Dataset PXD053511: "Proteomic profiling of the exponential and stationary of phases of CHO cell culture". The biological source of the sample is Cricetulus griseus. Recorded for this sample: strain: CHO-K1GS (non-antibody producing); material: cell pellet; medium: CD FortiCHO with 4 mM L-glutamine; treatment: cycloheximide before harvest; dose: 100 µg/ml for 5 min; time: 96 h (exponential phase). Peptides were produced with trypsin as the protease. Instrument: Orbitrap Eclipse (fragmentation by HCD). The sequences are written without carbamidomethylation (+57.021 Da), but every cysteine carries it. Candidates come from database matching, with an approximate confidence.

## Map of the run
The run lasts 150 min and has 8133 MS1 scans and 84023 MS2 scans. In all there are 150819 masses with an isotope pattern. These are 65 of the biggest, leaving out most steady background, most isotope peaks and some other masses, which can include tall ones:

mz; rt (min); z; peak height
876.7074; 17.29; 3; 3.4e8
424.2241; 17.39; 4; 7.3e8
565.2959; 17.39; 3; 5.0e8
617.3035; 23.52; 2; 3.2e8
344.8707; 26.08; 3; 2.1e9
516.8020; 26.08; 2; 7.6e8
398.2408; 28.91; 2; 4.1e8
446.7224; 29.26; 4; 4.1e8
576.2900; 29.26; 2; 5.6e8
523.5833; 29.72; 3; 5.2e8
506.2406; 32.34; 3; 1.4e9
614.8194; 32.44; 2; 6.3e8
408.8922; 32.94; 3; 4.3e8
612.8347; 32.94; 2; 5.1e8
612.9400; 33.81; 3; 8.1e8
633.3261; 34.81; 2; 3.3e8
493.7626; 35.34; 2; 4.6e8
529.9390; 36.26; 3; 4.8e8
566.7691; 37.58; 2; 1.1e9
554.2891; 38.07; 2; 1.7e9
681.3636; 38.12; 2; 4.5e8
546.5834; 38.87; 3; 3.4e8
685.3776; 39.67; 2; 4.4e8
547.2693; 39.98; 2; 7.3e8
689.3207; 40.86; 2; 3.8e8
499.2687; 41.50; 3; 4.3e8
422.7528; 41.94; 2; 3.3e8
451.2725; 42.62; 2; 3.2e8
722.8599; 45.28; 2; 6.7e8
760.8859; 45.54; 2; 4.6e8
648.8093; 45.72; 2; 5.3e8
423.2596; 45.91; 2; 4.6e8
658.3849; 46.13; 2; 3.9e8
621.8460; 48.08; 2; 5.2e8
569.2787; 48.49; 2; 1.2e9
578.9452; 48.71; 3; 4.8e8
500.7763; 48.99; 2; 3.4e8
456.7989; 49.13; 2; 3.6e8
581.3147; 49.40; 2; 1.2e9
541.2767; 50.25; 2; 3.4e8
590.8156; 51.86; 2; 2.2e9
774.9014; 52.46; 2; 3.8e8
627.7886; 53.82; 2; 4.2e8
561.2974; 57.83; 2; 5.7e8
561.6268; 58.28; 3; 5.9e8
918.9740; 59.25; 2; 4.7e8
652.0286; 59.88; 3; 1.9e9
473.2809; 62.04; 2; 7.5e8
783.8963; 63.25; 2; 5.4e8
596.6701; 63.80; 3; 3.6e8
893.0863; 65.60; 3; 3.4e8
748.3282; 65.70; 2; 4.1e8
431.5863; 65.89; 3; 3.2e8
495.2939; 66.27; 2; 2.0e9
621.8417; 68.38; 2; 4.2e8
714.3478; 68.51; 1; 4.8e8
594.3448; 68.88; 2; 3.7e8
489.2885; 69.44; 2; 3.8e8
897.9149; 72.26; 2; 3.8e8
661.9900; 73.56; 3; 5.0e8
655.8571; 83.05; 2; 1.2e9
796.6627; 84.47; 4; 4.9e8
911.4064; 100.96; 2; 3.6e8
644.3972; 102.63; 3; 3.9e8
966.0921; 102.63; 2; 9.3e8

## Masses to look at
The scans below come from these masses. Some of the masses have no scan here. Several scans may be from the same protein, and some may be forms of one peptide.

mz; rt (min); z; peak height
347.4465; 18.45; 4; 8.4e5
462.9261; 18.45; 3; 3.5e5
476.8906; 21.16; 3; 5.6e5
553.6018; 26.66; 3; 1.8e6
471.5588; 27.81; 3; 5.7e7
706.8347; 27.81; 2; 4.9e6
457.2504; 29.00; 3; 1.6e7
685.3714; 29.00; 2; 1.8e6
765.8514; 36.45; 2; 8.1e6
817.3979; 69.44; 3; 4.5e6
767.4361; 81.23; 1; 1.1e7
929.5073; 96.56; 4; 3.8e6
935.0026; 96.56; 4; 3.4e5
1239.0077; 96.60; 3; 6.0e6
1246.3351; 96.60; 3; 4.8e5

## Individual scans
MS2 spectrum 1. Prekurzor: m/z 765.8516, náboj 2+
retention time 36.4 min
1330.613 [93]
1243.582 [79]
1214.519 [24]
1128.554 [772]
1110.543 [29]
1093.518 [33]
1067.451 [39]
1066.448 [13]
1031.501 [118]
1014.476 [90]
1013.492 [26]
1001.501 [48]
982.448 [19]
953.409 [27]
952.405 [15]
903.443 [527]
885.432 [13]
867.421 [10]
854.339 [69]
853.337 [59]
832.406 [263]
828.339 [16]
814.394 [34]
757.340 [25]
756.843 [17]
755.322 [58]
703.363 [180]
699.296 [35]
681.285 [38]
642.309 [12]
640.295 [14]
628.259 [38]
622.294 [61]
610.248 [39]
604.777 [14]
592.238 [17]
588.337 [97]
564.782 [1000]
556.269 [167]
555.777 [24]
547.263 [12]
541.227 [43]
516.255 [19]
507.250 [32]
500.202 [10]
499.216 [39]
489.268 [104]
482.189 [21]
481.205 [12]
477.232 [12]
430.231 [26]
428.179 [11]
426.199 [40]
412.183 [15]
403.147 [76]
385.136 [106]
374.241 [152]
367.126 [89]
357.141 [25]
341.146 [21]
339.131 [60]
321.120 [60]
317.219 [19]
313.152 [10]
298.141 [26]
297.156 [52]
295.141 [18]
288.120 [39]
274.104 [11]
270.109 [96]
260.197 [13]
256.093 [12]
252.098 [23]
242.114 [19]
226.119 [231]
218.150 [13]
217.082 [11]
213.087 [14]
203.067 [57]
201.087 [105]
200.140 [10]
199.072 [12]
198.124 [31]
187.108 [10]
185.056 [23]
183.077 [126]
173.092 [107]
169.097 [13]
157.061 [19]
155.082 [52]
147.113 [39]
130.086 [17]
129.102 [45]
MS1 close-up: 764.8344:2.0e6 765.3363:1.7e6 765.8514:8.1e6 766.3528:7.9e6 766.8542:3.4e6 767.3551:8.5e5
Identified fragments: [(129.102, "y1-H2O"), (130.086, "y1-NH3"), (147.113, "y1"), (173.092, "a2"), (183.077, "b2-H2O"), (185.056, "internal-SD-H2O"), (198.124, "internal-PQ-CO"), (201.087, "b2"), (203.067, "internal-SD"), (213.087, "internal-DP"), (226.119, "internal-PQ"), (256.093, "internal-ASD-H2O"), (260.197, "y2"), (270.109, "b3-H2O"), (274.104, "internal-ASD"), (288.120, "b3"), (297.156, "internal-PQA"), (317.219, "y3"), (341.146, "internal-DPQ"), (374.241, "y4"), (385.136, "b4-H2O"), (403.147, "b4"), (412.183, "internal-DPQA"), (426.199, "internal-PQAE"), (428.179, "internal-SDPQ"), (482.189, "b5-H2O"), (489.268, "y5"), (500.202, "b5"), (507.250, "y10-H2O++"), (516.255, "y10++"), (541.227, "internal-PQAED"), (555.777, "y11-H2O++"), (556.269, "y11-NH3++"), (564.782, "y11++"), (588.337, "y6"), (610.248, "b6-H2O"), (622.294, "y12++"), (628.259, "b6"), (640.295, "internal-PQAEDV"), (681.285, "b7-H2O"), (699.296, "b7"), (703.363, "y7"), (756.843, "parent-H2O++"), (757.340, "parent-NH3++"), (814.394, "y8-H2O"), (828.339, "b8"), (832.406, "y8"), (885.432, "y9-H2O"), (903.443, "y9"), (1013.492, "y10-H2O"), (1014.476, "y10-NH3"), (1031.501, "y10"), (1110.543, "y11-H2O"), (1128.554, "y11"), (1243.582, "y12"), (1330.613, "y13")]
Best match: EASDPQAEDVDGGLK
Conf.: 0.99
Further peaks fit a co-eluting peptide: VSEFNVSCEGSGEK, charge 2, m/z 764.83; its peaks: b2 187.108, y5 477.232, y8 853.337, y9 952.405, y10 1066.448

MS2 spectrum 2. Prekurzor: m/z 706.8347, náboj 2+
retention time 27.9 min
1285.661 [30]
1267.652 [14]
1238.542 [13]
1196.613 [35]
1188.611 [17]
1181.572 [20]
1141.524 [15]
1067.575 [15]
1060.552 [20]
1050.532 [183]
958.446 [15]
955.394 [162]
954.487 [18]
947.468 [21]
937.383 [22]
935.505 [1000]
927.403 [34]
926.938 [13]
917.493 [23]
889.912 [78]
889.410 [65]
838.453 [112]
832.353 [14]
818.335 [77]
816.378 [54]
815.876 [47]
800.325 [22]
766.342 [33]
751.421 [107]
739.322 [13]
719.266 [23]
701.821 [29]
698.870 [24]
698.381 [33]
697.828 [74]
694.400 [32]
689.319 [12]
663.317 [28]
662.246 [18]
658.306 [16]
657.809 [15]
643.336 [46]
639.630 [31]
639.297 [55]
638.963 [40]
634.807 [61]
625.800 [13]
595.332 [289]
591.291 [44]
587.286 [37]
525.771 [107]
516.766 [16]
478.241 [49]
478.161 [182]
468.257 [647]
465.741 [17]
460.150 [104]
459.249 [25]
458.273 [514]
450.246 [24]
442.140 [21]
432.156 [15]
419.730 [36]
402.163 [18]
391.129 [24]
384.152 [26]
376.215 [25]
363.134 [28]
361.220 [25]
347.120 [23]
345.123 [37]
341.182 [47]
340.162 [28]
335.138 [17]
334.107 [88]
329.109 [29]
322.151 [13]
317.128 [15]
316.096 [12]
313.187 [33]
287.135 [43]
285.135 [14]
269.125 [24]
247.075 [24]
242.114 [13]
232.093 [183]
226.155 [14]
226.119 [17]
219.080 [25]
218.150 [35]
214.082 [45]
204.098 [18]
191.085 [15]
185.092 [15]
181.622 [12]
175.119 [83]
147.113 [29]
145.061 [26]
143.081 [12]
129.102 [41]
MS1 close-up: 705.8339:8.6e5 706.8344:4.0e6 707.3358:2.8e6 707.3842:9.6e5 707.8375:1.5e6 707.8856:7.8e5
Identified fragments: [(145.061, "b2"), (175.119, "y1"), (185.092, "internal-PS"), (191.085, "internal-SM-CO"), (204.098, "a3"), (214.082, "b3-H2O"), (219.080, "internal-SM"), (232.093, "b3"), (242.114, "internal-PSG"), (247.075, "internal-MD"), (316.096, "internal-SMD-H2O"), (322.151, "internal-HPS"), (334.107, "internal-SMD"), (335.138, "a4"), (341.182, "internal-PSGV"), (345.123, "b4-H2O"), (361.220, "y3"), (363.134, "b4"), (376.215, "y7++"), (391.129, "internal-GSMD"), (419.730, "y8++"), (458.273, "y4"), (459.249, "y9-H2O++"), (460.150, "b5-H2O"), (468.257, "y9++"), (478.161, "b5"), (478.241, "internal-PSGVH"), (516.766, "y10-H2O++"), (525.771, "y10++"), (591.291, "y11++"), (595.332, "y5"), (625.800, "y12-H2O++"), (634.807, "y12++"), (662.246, "b7"), (663.317, "y13++"), (694.400, "y6"), (697.828, "parent-H2O++"), (719.266, "b8"), (751.421, "y7"), (800.325, "b9-H2O"), (818.335, "b9"), (838.453, "y8"), (917.493, "y9-H2O"), (927.403, "a10"), (935.505, "y9"), (937.383, "b10-H2O"), (955.394, "b10"), (1050.532, "y10"), (1181.572, "y11"), (1238.542, "b13")]
Best match: SGSMDPSGVHPSVR
Conf.: 0.99

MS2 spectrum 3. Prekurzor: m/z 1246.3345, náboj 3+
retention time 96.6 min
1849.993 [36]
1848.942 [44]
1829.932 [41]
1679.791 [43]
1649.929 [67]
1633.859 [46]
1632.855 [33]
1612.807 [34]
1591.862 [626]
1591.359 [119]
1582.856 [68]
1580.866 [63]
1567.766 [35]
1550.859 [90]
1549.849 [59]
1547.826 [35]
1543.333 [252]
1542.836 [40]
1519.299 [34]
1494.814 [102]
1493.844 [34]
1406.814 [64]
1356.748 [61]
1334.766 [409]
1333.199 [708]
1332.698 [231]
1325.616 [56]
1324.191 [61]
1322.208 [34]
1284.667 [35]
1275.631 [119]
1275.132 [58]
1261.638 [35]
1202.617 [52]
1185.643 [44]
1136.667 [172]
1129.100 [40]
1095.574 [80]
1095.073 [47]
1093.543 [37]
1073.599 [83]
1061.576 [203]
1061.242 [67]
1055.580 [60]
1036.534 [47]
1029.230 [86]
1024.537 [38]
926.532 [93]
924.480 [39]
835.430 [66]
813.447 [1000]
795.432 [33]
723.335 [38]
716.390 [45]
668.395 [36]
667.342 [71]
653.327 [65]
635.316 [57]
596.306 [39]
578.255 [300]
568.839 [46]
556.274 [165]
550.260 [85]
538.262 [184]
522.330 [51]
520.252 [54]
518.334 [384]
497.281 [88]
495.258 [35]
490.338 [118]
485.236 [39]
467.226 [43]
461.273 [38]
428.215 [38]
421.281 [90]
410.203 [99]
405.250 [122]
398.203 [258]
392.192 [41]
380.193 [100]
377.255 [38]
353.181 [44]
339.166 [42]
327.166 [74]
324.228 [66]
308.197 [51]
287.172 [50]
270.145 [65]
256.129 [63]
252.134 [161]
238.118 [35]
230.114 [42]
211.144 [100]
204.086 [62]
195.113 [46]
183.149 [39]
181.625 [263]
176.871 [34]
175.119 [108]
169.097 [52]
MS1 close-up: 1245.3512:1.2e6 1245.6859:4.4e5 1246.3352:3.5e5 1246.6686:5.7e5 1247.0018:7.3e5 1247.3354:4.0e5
Identified fragments: [(230.114, "internal-ATG"), (238.118, "b3-H2O"), (252.134, "internal-PAT-H2O"), (256.129, "b3"), (270.145, "internal-PAT"), (308.197, "internal-PPL"), (324.228, "internal-PLL"), (327.166, "b4"), (353.181, "internal-PPSA"), (398.203, "internal-PATQ"), (405.250, "internal-PPPL"), (410.203, "b5-H2O"), (421.281, "internal-PPLL"), (428.215, "b5"), (461.273, "y5"), (495.258, "internal-PATQP"), (518.334, "internal-PPPLL"), (522.330, "internal-PTPLL"), (538.262, "b6-H2O"), (556.274, "b6"), (568.839, "y12++"), (635.316, "b7-H2O"), (653.327, "b7"), (716.390, "y8"), (795.432, "y9-H2O"), (813.447, "y9"), (926.532, "y10"), (1055.580, "b11-H2O"), (1073.599, "b11"), (1136.667, "y12"), (1324.191, "y29-NH3++"), (1332.698, "y29++"), (1333.199, "y29++ iso1"), (1334.766, "y14"), (1542.836, "y33++"), (1549.849, "y17"), (1550.859, "y17 iso1"), (1582.856, "y34-NH3++"), (1591.359, "y34++")]
Best match: ASPATQPPPLLPPSATGPDATVVGSAPTPLLPPSATAAAK, carrying a sodium ion in place of a proton (+21.982 Da) at an undetermined site
Conf.: 0.40
Not ruled out: anything else [0.60]

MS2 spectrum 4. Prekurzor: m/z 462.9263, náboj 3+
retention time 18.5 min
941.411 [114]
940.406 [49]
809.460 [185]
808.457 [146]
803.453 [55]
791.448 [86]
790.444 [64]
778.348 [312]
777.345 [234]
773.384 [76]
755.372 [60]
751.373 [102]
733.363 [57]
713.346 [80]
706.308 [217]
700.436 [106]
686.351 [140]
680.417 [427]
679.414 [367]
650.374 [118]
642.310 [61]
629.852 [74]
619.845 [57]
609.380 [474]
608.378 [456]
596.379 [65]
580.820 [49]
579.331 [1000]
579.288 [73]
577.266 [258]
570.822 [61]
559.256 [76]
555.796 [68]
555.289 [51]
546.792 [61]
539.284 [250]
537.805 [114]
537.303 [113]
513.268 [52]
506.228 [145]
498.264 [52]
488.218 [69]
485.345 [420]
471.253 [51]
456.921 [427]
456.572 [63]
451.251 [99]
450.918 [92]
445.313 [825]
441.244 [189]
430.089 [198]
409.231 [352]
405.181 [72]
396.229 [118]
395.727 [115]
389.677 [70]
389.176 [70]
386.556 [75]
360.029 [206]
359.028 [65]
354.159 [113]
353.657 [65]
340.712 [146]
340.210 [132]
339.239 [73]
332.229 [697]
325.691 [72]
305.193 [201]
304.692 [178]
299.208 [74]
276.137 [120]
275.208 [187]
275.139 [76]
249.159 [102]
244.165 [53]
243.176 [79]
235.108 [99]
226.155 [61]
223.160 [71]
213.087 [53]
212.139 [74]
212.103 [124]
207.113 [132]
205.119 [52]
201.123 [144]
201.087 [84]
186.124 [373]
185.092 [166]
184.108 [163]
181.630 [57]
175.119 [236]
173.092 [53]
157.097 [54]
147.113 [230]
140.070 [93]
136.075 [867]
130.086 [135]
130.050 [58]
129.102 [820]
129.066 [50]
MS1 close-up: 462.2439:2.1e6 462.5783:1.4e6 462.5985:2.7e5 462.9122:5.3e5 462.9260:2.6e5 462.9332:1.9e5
Identified fragments: [(175.119, "y1"), (205.119, "y3++"), (212.103, "b2-H2O"), (213.087, "b2-NH3"), (386.556, "y10+++"), (409.231, "y3"), (456.921, "parent-H2O+++"), (570.822, "y10-NH3++"), (579.331, "y10++"), (629.852, "y11++"), (751.373, "b7-NH3"), (803.453, "y7")]
Best match: QTPTRPSPLPHR
Conf.: 0.90
Further peaks fit a co-eluting peptide: M[+15.9949]KETAEAYLGKK, charge 3, m/z 462.24; its peaks: y1 147.113, y2 275.208, b2 276.137, y3 332.229, b3 405.181, y4 445.313, b4 506.228, b5 577.266, y5 608.378, y6 679.414, b6 706.308, b7 777.345, y7 808.457, b8 940.406

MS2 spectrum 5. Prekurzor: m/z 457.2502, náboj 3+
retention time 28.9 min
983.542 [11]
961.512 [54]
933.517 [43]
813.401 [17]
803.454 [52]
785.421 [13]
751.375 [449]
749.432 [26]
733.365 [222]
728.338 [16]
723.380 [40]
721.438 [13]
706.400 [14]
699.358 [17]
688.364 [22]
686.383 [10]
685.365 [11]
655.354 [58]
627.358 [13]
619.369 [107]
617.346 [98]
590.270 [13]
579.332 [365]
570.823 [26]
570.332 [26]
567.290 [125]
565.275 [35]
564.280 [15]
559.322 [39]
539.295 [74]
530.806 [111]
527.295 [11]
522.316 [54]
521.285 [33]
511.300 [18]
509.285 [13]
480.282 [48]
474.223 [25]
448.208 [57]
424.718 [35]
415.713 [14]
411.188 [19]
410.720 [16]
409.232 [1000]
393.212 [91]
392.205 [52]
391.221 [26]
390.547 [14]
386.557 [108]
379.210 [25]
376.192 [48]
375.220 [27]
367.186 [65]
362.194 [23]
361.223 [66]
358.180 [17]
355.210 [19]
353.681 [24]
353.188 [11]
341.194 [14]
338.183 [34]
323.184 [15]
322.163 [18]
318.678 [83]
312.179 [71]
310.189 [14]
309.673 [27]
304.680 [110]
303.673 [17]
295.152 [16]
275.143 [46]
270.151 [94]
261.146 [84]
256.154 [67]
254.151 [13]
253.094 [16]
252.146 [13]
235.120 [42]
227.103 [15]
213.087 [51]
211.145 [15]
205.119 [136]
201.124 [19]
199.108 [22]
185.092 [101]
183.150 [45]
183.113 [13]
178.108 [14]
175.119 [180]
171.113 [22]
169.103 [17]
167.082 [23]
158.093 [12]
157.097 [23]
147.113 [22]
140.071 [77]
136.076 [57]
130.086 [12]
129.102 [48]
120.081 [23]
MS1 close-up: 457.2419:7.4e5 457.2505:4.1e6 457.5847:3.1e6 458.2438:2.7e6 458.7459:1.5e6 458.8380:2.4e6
Compared with scan 4, this peptide measures about 17.03 Da lighter. Recurring here: that scan's y1, y3, y3++, y7, y10++ and y10+++.
Identified fragments: [(158.093, "y1-NH3"), (171.113, "internal-TP-CO"), (175.119, "y1"), (183.150, "internal-PL-CO"), (185.092, "a2"), (199.108, "internal-TP"), (205.119, "y3++"), (211.145, "internal-PL"), (213.087, "b2"), (235.120, "internal-PH"), (275.143, "b5-H2O++"), (295.152, "y2-NH3"), (310.189, "y5++"), (312.179, "y2"), (323.184, "internal-RPS-H2O"), (341.194, "internal-RPS"), (355.210, "internal-PTR"), (367.186, "b7-H2O++"), (376.192, "b7++"), (386.557, "y10+++"), (391.221, "y3-H2O"), (392.205, "y3-NH3"), (409.232, "y3"), (411.188, "b4"), (415.713, "b8-H2O++"), (424.718, "b8++"), (480.282, "y8++"), (522.316, "y4"), (530.806, "y9++"), (539.295, "a5"), (567.290, "b5"), (570.332, "y10-H2O++"), (570.823, "y10-NH3++"), (579.332, "y10++"), (619.369, "y5"), (706.400, "y6"), (723.380, "a7"), (733.365, "b7-H2O"), (751.375, "b7"), (803.454, "y7"), (933.517, "a9"), (961.512, "b9")]
Best match: [-17.0265]-QTPTRPSPLPHR
Conf.: 0.99

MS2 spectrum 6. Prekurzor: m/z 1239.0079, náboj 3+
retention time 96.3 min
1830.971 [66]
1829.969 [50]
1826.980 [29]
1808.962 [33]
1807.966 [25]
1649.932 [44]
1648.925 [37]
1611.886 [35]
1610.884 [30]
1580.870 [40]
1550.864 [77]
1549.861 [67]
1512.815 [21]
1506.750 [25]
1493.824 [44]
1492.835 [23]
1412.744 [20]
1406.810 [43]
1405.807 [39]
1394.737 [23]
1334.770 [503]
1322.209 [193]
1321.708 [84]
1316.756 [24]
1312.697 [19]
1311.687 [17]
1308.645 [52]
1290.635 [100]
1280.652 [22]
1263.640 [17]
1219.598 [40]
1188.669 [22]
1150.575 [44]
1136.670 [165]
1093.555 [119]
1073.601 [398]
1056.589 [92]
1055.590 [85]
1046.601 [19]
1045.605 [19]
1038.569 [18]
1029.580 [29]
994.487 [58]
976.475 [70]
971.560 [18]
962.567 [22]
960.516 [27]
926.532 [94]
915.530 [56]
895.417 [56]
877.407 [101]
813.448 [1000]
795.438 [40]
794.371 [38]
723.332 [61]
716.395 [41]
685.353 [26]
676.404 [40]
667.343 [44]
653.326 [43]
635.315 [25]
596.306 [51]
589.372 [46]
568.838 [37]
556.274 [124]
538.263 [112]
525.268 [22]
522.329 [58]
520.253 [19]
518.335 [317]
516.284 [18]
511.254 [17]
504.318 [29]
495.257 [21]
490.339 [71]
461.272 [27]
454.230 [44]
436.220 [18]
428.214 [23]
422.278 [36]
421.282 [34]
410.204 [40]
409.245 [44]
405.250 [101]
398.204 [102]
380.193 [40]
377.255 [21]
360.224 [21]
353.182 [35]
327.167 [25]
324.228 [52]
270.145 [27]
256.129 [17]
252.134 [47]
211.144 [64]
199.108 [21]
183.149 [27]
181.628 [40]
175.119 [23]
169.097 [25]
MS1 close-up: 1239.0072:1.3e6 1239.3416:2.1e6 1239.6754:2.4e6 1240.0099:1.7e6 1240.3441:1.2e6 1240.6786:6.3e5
Identified fragments: [(169.097, "internal-PA"), (183.149, "internal-PL-CO"), (199.108, "internal-PT"), (211.144, "internal-PL"), (252.134, "internal-PAT-H2O"), (256.129, "b3"), (270.145, "internal-PAT"), (324.228, "internal-PLL"), (327.167, "b4"), (353.182, "internal-PPSA"), (360.224, "y4"), (398.204, "internal-PATQ"), (405.250, "internal-PPPL"), (409.245, "internal-PTPL"), (410.204, "b5-H2O"), (421.282, "internal-PPLL"), (428.214, "b5"), (454.230, "internal-PPSAT"), (461.272, "y5"), (495.257, "internal-PATQP"), (511.254, "internal-PPSATG"), (518.335, "internal-PPPLL"), (522.329, "internal-PTPLL"), (525.268, "internal-PPSATA"), (538.263, "b6-H2O"), (556.274, "b6"), (568.838, "y12++"), (635.315, "b7-H2O"), (653.326, "b7"), (716.395, "y8"), (795.438, "y9-H2O"), (813.448, "y9"), (926.532, "y10"), (960.516, "b10"), (1045.605, "a11"), (1046.601, "a11 iso1"), (1055.590, "b11-H2O"), (1056.589, "b11-H2O iso1"), (1073.601, "b11"), (1136.670, "y12"), (1312.697, "y29-H2O++"), (1316.756, "y14-H2O"), (1321.708, "y29++"), (1322.209, "y29++ iso1"), (1334.770, "y14"), (1405.807, "y15"), (1406.810, "y15 iso1"), (1492.835, "y16"), (1549.861, "y17"), (1550.864, "y17 iso1"), (1648.925, "y18"), (1649.932, "y18 iso1")]
Best match: ASPATQPPPLLPPSATGPDATVVGSAPTPLLPPSATAAAK
Conf.: 0.90

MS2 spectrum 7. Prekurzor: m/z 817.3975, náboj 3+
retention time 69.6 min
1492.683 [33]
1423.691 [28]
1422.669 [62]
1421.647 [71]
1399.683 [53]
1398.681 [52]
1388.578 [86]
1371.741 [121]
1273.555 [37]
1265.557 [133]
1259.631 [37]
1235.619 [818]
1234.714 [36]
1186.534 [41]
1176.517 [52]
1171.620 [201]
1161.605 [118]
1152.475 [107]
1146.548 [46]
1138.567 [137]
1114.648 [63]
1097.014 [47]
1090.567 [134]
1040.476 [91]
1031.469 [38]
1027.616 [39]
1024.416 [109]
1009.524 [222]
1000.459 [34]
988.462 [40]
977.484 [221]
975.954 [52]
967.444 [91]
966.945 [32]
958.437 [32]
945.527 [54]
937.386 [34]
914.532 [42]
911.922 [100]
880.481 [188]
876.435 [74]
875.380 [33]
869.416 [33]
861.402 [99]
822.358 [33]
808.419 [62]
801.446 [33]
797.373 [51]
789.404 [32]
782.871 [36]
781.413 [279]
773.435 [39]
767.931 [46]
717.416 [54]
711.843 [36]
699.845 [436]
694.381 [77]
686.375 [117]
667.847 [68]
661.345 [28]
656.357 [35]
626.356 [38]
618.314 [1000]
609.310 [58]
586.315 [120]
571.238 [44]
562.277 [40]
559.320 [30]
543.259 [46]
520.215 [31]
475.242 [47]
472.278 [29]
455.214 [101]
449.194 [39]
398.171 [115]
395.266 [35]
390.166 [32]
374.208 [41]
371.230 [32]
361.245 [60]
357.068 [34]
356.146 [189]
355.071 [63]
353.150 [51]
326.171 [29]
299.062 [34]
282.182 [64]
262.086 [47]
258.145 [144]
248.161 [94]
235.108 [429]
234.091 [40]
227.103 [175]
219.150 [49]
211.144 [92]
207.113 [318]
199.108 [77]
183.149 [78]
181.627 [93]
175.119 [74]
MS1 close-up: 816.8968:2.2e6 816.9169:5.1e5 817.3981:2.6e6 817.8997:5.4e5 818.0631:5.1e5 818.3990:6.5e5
Identified fragments: [(175.119, "y1"), (258.145, "b3"), (371.230, "b4"), (475.242, "y3"), (797.373, "y14++"), (822.358, "y6"), (861.402, "y16++"), (911.922, "y17++"), (937.386, "y7"), (966.945, "y18-H2O++"), (967.444, "y18-NH3++"), (975.954, "y18++"), (1024.416, "y8"), (1031.469, "y19-H2O++"), (1040.476, "y19++"), (1097.014, "y20++"), (1152.475, "y9"), (1265.557, "y10"), (1421.647, "y12"), (1492.683, "y13")]
Best match: SGILEQTGATAGVLQSDTMDHYR
Conf.: 0.90
Further peaks fit a co-eluting peptide: SFYPEEVSSM[+15.9949]VLTK, charge 2, m/z 816.90; its peaks: b2 235.108, y2 248.161, y3 361.245, b3 398.171, y6 694.381, y7 781.413, y8 880.481, y9 1009.524, y10 1138.567, y11 1235.619, y12 1398.681

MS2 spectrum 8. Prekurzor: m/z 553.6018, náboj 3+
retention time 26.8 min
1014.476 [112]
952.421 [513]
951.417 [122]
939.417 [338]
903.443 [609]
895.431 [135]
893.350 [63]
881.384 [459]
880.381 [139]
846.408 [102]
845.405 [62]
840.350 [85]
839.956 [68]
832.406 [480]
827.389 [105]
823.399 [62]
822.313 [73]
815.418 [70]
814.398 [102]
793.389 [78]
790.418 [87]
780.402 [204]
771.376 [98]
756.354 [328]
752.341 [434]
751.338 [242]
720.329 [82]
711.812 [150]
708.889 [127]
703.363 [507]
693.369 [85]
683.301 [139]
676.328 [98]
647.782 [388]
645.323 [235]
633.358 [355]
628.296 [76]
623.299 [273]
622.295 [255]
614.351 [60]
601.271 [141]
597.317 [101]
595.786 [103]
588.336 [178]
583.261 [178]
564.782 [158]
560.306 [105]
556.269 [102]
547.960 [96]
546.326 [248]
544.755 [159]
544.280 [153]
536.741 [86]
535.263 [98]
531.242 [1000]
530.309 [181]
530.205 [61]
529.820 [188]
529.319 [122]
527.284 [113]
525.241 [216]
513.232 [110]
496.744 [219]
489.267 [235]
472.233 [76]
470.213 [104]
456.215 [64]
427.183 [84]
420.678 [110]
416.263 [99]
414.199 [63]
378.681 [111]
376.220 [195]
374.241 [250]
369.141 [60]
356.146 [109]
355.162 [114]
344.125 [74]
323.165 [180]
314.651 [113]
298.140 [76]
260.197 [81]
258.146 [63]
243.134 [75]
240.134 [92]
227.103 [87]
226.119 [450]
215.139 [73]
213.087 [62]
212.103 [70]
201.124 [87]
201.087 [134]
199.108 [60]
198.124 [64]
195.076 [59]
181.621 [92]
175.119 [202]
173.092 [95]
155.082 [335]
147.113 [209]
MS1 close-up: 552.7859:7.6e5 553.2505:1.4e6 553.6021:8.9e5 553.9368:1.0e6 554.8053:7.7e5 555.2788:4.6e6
Relative to scan 1, the neutral mass is about 128.09 Da heavier. Recurring here: that scan's y4, y5, y6, y7, y8, y9, y11++ and y12++. Moved by the same mass: that scan's b4 to 531.242 (b5 here), b5 to 628.296 (b6 here), b6 to 756.354 (b7 here), b7 to 827.389 (b8 here).
Identified fragments: [(147.113, "y1"), (240.134, "b2-H2O"), (258.146, "b2"), (260.197, "y2"), (314.651, "b6++"), (374.241, "y4"), (378.681, "b7++"), (414.199, "b8++"), (489.267, "y5"), (513.232, "b5-H2O"), (531.242, "b5"), (556.269, "y11-NH3++"), (564.782, "y11++"), (588.336, "y6"), (622.295, "y12++"), (628.296, "b6"), (703.363, "y7"), (756.354, "b7"), (814.398, "y8-H2O"), (827.389, "b8"), (832.406, "y8"), (903.443, "y9"), (1014.476, "y10-NH3")]
Best match: KEASDPQAEDVDGGLK
Conf.: 0.99
Further peaks fit a co-eluting peptide: GPAEESSSWR, charge 2, m/z 553.25; its peaks: b2 155.082, y1 175.119, b3 226.119, b4 355.162, y4 535.263, y6 751.338, y7 880.381, y8 951.417

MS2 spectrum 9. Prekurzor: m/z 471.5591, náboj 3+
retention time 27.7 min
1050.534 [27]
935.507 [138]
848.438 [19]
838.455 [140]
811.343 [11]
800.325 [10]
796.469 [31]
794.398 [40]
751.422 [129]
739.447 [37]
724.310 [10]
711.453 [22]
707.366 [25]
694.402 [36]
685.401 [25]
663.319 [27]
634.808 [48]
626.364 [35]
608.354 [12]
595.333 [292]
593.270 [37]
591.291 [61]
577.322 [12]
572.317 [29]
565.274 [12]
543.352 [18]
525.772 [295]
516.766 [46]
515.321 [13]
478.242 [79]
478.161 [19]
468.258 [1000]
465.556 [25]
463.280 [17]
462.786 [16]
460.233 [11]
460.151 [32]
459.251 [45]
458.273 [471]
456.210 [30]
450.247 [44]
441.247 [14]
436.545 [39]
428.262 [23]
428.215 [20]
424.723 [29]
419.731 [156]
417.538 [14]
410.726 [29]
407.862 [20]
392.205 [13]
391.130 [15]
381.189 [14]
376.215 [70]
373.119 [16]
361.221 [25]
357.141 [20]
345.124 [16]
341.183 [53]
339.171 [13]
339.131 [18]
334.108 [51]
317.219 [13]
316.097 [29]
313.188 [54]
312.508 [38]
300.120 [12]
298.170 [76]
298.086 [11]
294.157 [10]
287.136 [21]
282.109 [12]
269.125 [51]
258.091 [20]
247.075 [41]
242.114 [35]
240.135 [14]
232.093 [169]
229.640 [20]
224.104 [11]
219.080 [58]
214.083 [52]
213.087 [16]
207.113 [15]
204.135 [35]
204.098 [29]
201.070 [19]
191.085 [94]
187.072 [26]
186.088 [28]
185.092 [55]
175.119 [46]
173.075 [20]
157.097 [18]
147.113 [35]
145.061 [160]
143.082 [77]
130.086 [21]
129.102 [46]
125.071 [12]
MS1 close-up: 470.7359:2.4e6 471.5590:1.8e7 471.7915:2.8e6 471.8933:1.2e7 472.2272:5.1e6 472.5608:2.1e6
The same neutral mass as scan 2, at another charge and at about the same time. Recurring here: that scan's y8++, y9, y9++, y10, y10++, y11++, y12++ and y13++.
Identified fragments: [(129.102, "internal-GV-CO"), (145.061, "b2"), (157.097, "internal-GV"), (175.119, "y1"), (185.092, "internal-PS"), (191.085, "internal-SM-CO"), (201.070, "internal-SM-H2O"), (204.098, "a3"), (213.087, "internal-DP"), (214.083, "b3-H2O"), (219.080, "internal-SM"), (224.104, "internal-PSG-H2O"), (229.640, "y4++"), (232.093, "b3"), (242.114, "internal-PSG"), (247.075, "internal-MD"), (282.109, "internal-DPS-H2O"), (294.157, "internal-GVH"), (298.170, "y5++"), (300.120, "internal-DPS"), (316.097, "internal-SMD-H2O"), (334.108, "internal-SMD"), (341.183, "internal-PSGV"), (345.124, "b4-H2O"), (357.141, "internal-DPSG"), (361.221, "y3"), (376.215, "y7++"), (381.189, "internal-SGVH"), (391.130, "internal-GSMD"), (410.726, "y8-H2O++"), (419.731, "y8++"), (441.247, "y4-NH3"), (458.273, "y4"), (459.251, "y9-H2O++"), (460.151, "b5-H2O"), (465.556, "parent-H2O+++"), (468.258, "y9++"), (478.161, "b5"), (478.242, "internal-PSGVH"), (516.766, "y10-H2O++"), (525.772, "y10++"), (577.322, "y5-H2O"), (591.291, "y11++"), (595.333, "y5"), (634.808, "y12++"), (663.319, "y13++"), (694.402, "y6"), (751.422, "y7"), (800.325, "b9-H2O"), (838.455, "y8"), (935.507, "y9"), (1050.534, "y10")]
Best match: SGSMDPSGVHPSVR
Conf.: 0.99

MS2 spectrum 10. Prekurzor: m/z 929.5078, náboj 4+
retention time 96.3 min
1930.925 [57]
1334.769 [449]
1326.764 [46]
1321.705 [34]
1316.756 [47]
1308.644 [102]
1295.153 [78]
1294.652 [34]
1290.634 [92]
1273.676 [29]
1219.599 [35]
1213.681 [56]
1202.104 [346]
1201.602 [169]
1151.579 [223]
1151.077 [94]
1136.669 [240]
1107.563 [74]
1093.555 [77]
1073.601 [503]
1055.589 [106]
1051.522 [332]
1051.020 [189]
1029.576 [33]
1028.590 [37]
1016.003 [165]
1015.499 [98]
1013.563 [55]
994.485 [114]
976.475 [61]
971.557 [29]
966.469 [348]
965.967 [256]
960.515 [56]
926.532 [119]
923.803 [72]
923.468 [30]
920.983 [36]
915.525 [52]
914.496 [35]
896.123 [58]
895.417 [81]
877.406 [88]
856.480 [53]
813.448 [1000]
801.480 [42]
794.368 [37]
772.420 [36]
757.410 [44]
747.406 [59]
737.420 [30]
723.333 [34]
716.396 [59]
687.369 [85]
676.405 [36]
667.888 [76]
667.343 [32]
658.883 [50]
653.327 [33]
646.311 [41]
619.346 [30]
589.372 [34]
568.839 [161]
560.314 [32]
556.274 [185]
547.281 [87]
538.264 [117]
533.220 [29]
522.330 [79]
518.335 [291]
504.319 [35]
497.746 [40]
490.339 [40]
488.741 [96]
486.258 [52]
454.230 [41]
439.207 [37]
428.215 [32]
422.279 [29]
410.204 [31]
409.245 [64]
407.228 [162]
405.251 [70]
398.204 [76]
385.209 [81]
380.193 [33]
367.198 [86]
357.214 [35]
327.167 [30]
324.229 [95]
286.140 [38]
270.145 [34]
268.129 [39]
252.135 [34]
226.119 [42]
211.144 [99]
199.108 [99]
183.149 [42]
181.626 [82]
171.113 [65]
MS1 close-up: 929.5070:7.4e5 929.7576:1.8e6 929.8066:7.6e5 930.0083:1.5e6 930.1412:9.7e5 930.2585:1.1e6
The same neutral mass as scan 6, at another charge and at about the same time. Shared peaks include scan 6's b11, y8, y9, y10, y12, y12++, y14 and y29++.
Identified fragments: [(252.135, "internal-PAT-H2O"), (270.145, "internal-PAT"), (324.229, "internal-PLL"), (327.167, "b4"), (357.214, "internal-TVVG"), (367.198, "internal-APTP"), (398.204, "internal-PATQ"), (405.251, "internal-PPPL"), (407.228, "y9++"), (409.245, "internal-PTPL"), (410.204, "b5-H2O"), (428.215, "b5"), (454.230, "internal-PPSAT"), (518.335, "internal-PPPLL"), (522.330, "internal-PTPLL"), (538.264, "b6-H2O"), (556.274, "b6"), (568.839, "y12++"), (619.346, "y7"), (653.327, "b7"), (658.883, "y14-H2O++"), (667.888, "y14++"), (716.396, "y8"), (813.448, "y9"), (926.532, "y10"), (960.515, "b10"), (1055.589, "b11-H2O"), (1073.601, "b11"), (1136.669, "y12"), (1316.756, "y14-H2O"), (1321.705, "y29++"), (1334.769, "y14")]
Best match: ASPATQPPPLLPPSATGPDATVVGSAPTPLLPPSATAAAK
Conf.: 0.90
Further peaks fit a co-eluting peptide: TPSVTSLAVPTTVEELEDEVEREQK, charge 3, m/z 929.47; its peaks: b2 199.108, b3 286.140, b4 385.209, b5 486.258, y4 560.314, b8 757.410, b9 856.480, y16 1930.925

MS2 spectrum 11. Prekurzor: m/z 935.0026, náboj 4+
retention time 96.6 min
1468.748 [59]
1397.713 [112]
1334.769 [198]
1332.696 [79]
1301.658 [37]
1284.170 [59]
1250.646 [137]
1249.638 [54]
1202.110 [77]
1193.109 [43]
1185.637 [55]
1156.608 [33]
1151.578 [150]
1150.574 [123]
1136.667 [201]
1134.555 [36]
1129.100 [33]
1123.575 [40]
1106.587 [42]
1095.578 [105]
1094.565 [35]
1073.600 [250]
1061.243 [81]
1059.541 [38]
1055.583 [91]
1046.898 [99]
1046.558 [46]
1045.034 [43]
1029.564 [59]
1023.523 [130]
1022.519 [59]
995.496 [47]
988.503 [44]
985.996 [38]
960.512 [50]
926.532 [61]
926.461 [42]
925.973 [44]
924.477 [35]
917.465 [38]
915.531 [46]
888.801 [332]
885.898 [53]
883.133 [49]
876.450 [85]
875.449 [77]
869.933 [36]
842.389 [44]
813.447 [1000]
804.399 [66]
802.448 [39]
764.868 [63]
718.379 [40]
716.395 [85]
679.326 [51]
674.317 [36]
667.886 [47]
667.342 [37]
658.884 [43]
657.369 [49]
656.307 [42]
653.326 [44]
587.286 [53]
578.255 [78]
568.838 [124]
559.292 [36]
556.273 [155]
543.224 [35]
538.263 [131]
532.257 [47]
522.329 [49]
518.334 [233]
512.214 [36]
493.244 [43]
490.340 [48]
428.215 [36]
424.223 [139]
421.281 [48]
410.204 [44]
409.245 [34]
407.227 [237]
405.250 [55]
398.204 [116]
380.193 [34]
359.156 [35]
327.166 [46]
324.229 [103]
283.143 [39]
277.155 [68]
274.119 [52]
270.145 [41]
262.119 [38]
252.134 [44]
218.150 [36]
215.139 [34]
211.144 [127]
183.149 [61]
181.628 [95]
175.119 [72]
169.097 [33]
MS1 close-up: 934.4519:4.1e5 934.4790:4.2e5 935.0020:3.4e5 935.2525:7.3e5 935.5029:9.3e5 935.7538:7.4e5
Identified fragments: [(218.150, "y2"), (252.134, "internal-PAT-H2O"), (270.145, "internal-PAT"), (324.229, "internal-PLL"), (327.166, "b4"), (398.204, "internal-PATQ"), (405.250, "internal-PPPL"), (407.227, "y9++"), (409.245, "internal-PTPL"), (410.204, "b5-H2O"), (421.281, "internal-PPLL"), (428.215, "b5"), (518.334, "internal-PPPLL"), (522.329, "internal-PTPLL"), (538.263, "b6-H2O"), (556.273, "b6"), (568.838, "y12++"), (653.326, "b7"), (658.884, "y14-H2O++"), (667.886, "y14++"), (716.395, "y8"), (813.447, "y9"), (926.532, "y10"), (960.512, "b10"), (1055.583, "b11-H2O"), (1073.600, "b11"), (1136.667, "y12"), (1156.608, "y25++"), (1284.170, "y28++"), (1332.696, "y29++"), (1334.769, "y14")]
Best match: ASPATQPPPLLPPSATGPDATVVGSAPTPLLPPSATAAAK with a sodium ion in place of a proton (+21.982 Da); the site is not settled
Conf.: 0.40
Not ruled out: anything else [0.60]

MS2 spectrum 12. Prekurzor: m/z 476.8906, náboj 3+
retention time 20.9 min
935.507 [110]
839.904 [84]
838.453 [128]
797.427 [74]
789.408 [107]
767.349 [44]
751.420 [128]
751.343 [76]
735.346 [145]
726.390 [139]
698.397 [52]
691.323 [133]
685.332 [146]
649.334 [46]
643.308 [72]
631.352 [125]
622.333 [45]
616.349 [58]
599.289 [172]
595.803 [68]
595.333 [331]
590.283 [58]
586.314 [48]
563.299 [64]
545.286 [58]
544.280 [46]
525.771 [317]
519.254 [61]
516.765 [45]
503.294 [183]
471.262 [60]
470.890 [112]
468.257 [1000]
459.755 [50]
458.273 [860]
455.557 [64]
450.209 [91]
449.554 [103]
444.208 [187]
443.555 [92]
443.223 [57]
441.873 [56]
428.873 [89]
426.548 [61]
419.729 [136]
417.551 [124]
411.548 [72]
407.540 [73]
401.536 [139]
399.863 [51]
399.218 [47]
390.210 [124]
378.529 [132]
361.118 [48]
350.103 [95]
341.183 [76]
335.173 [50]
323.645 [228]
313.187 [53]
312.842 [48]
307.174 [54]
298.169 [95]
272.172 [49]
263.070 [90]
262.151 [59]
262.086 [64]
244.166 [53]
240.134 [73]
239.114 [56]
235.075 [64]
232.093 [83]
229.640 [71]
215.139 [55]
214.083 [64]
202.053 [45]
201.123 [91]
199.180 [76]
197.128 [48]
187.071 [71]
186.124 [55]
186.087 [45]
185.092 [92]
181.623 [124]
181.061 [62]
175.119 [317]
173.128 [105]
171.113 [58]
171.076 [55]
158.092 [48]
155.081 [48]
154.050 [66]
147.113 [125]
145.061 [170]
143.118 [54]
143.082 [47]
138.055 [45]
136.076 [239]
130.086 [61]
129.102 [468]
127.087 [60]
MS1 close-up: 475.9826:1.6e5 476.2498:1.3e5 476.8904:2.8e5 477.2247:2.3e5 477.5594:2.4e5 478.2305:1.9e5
Compared with scan 9, the neutral mass is about 15.99 Da heavier. Shared peaks include that scan's y5, y5++, y7, y8, y8++, y9, y9++ and y10++. Moved by the same mass, divided by the ion's charge: scan 9's y11++ to 599.289.
Identified fragments: [(145.061, "b2"), (158.092, "y1-NH3"), (175.119, "y1"), (214.083, "b3-H2O"), (229.640, "y4++"), (232.093, "b3"), (298.169, "y5++"), (341.183, "internal-PSGV"), (350.103, "internal-SM[+15.9949]D"), (361.118, "b4-H2O"), (399.863, "y11+++"), (419.729, "y8++"), (428.873, "y12+++"), (455.557, "parent-CH4SO+++"), (458.273, "y4"), (468.257, "y9++"), (470.890, "parent-H2O+++"), (516.765, "y10-H2O++"), (525.771, "y10++"), (590.283, "y11-H2O++"), (595.333, "y5"), (599.289, "y11++"), (751.420, "y7"), (838.453, "y8"), (935.507, "y9")]
Best match: SGSM[+15.9949]DPSGVHPSVR
Conf.: 0.99
Further peaks fit a co-eluting peptide: LNRPSSAAQLQSR, charge 3, m/z 476.60; its peaks: y2 262.151, y3 390.210, y4 503.294, y5 631.352, b7 726.390, b8 797.427

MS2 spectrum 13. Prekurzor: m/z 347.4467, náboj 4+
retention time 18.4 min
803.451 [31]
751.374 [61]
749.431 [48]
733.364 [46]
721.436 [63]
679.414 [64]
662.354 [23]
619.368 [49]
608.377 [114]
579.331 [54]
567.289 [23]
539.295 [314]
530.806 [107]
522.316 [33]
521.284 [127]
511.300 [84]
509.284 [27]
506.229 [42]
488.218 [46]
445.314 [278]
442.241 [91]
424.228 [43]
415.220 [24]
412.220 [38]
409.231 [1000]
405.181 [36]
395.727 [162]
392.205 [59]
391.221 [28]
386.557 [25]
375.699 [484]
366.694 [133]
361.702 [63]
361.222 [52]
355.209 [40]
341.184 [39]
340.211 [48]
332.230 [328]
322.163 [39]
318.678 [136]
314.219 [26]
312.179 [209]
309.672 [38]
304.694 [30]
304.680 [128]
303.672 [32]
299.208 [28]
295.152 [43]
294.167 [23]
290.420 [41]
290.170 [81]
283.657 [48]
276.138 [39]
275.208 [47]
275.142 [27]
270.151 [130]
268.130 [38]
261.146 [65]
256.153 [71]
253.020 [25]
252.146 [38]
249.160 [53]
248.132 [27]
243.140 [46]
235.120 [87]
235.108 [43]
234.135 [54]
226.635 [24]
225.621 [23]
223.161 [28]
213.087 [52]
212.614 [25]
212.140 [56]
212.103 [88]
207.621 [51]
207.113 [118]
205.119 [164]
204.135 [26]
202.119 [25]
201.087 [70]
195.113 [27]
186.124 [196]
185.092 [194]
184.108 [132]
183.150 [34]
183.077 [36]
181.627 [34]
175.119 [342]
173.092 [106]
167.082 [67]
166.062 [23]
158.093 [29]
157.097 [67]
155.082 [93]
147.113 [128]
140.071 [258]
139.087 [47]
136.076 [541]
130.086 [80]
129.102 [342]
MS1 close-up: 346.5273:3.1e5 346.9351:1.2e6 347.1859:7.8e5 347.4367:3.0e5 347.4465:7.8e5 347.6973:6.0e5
The same neutral mass as scan 4, in a different charge state and at about the same time. Shared peaks include that scan's y1, y3, y3++, y7, y10++ and y10+++.
Identified fragments: [(158.093, "y1-NH3"), (175.119, "y1"), (202.119, "a2"), (205.119, "y3++"), (212.103, "b2-H2O"), (213.087, "b2-NH3"), (283.657, "b5-H2O++"), (290.170, "y10++++"), (290.420, "y10++++ iso1"), (294.167, "y2-H2O"), (295.152, "y2-NH3"), (312.179, "y2"), (355.209, "internal-PTR"), (375.699, "b7-H2O++"), (386.557, "y10+++"), (391.221, "y3-H2O"), (392.205, "y3-NH3"), (409.231, "y3"), (424.228, "b8-H2O++"), (442.241, "internal-TRPS"), (522.316, "y4"), (530.806, "y9++"), (539.295, "internal-PTRPS"), (567.289, "b5-NH3"), (579.331, "y10++"), (619.368, "y5"), (751.374, "b7-NH3"), (803.451, "y7")]
Best match: QTPTRPSPLPHR
Conf.: 0.99

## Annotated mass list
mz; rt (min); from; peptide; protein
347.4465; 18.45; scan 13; QTPTRPSPLPHR; Khdrbs1
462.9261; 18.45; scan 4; QTPTRPSPLPHR; Khdrbs1
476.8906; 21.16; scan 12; SGSM[+15.9949]DPSGVHPSVR; Khdrbs1
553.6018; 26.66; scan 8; KEASDPQAEDVDGGLK; Capza1
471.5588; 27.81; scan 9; SGSMDPSGVHPSVR; Khdrbs1
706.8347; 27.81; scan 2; SGSMDPSGVHPSVR; Khdrbs1
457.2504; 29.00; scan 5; [-17.0265]-QTPTRPSPLPHR; Khdrbs1
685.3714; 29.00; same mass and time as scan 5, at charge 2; [-17.0265]-QTPTRPSPLPHR; Khdrbs1
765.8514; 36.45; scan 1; EASDPQAEDVDGGLK; Capza1
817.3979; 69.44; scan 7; SGILEQTGATAGVLQSDTMDHYR; Fibp
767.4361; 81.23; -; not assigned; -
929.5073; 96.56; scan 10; ASPATQPPPLLPPSATGPDATVVGSAPTPLLPPSATAAAK; Khdrbs1
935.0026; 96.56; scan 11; ASPATQPPPLLPPSATGPDATVVGSAPTPLLPPSATAAAK with a sodium ion in place of a proton (+21.982 Da); the site is not settled (only a guess); Khdrbs1, if the peptide is right
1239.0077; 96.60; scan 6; ASPATQPPPLLPPSATGPDATVVGSAPTPLLPPSATAAAK; Khdrbs1
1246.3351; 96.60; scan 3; ASPATQPPPLLPPSATGPDATVVGSAPTPLLPPSATAAAK + a sodium ion in place of a proton (+21.982 Da) (site open) (only a guess); Khdrbs1, if the peptide is right

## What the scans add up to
- Scans 1 and 8: 2 peptides of F-actin-capping protein subunit alpha (Capza1, A0A8C2LCE2). These scans cover residues 103-118 of its 286 residues.
- Scans 2, 4, 5, 6, 9, 10, 12 and 13: 3 peptides of KH domain-containing, RNA-binding, signal transduction-associated protein 1 (Khdrbs1, G3H953). These scans cover residues 18-43 and 57-96 of its 443 residues. Scans 3 and 11 may belong here too.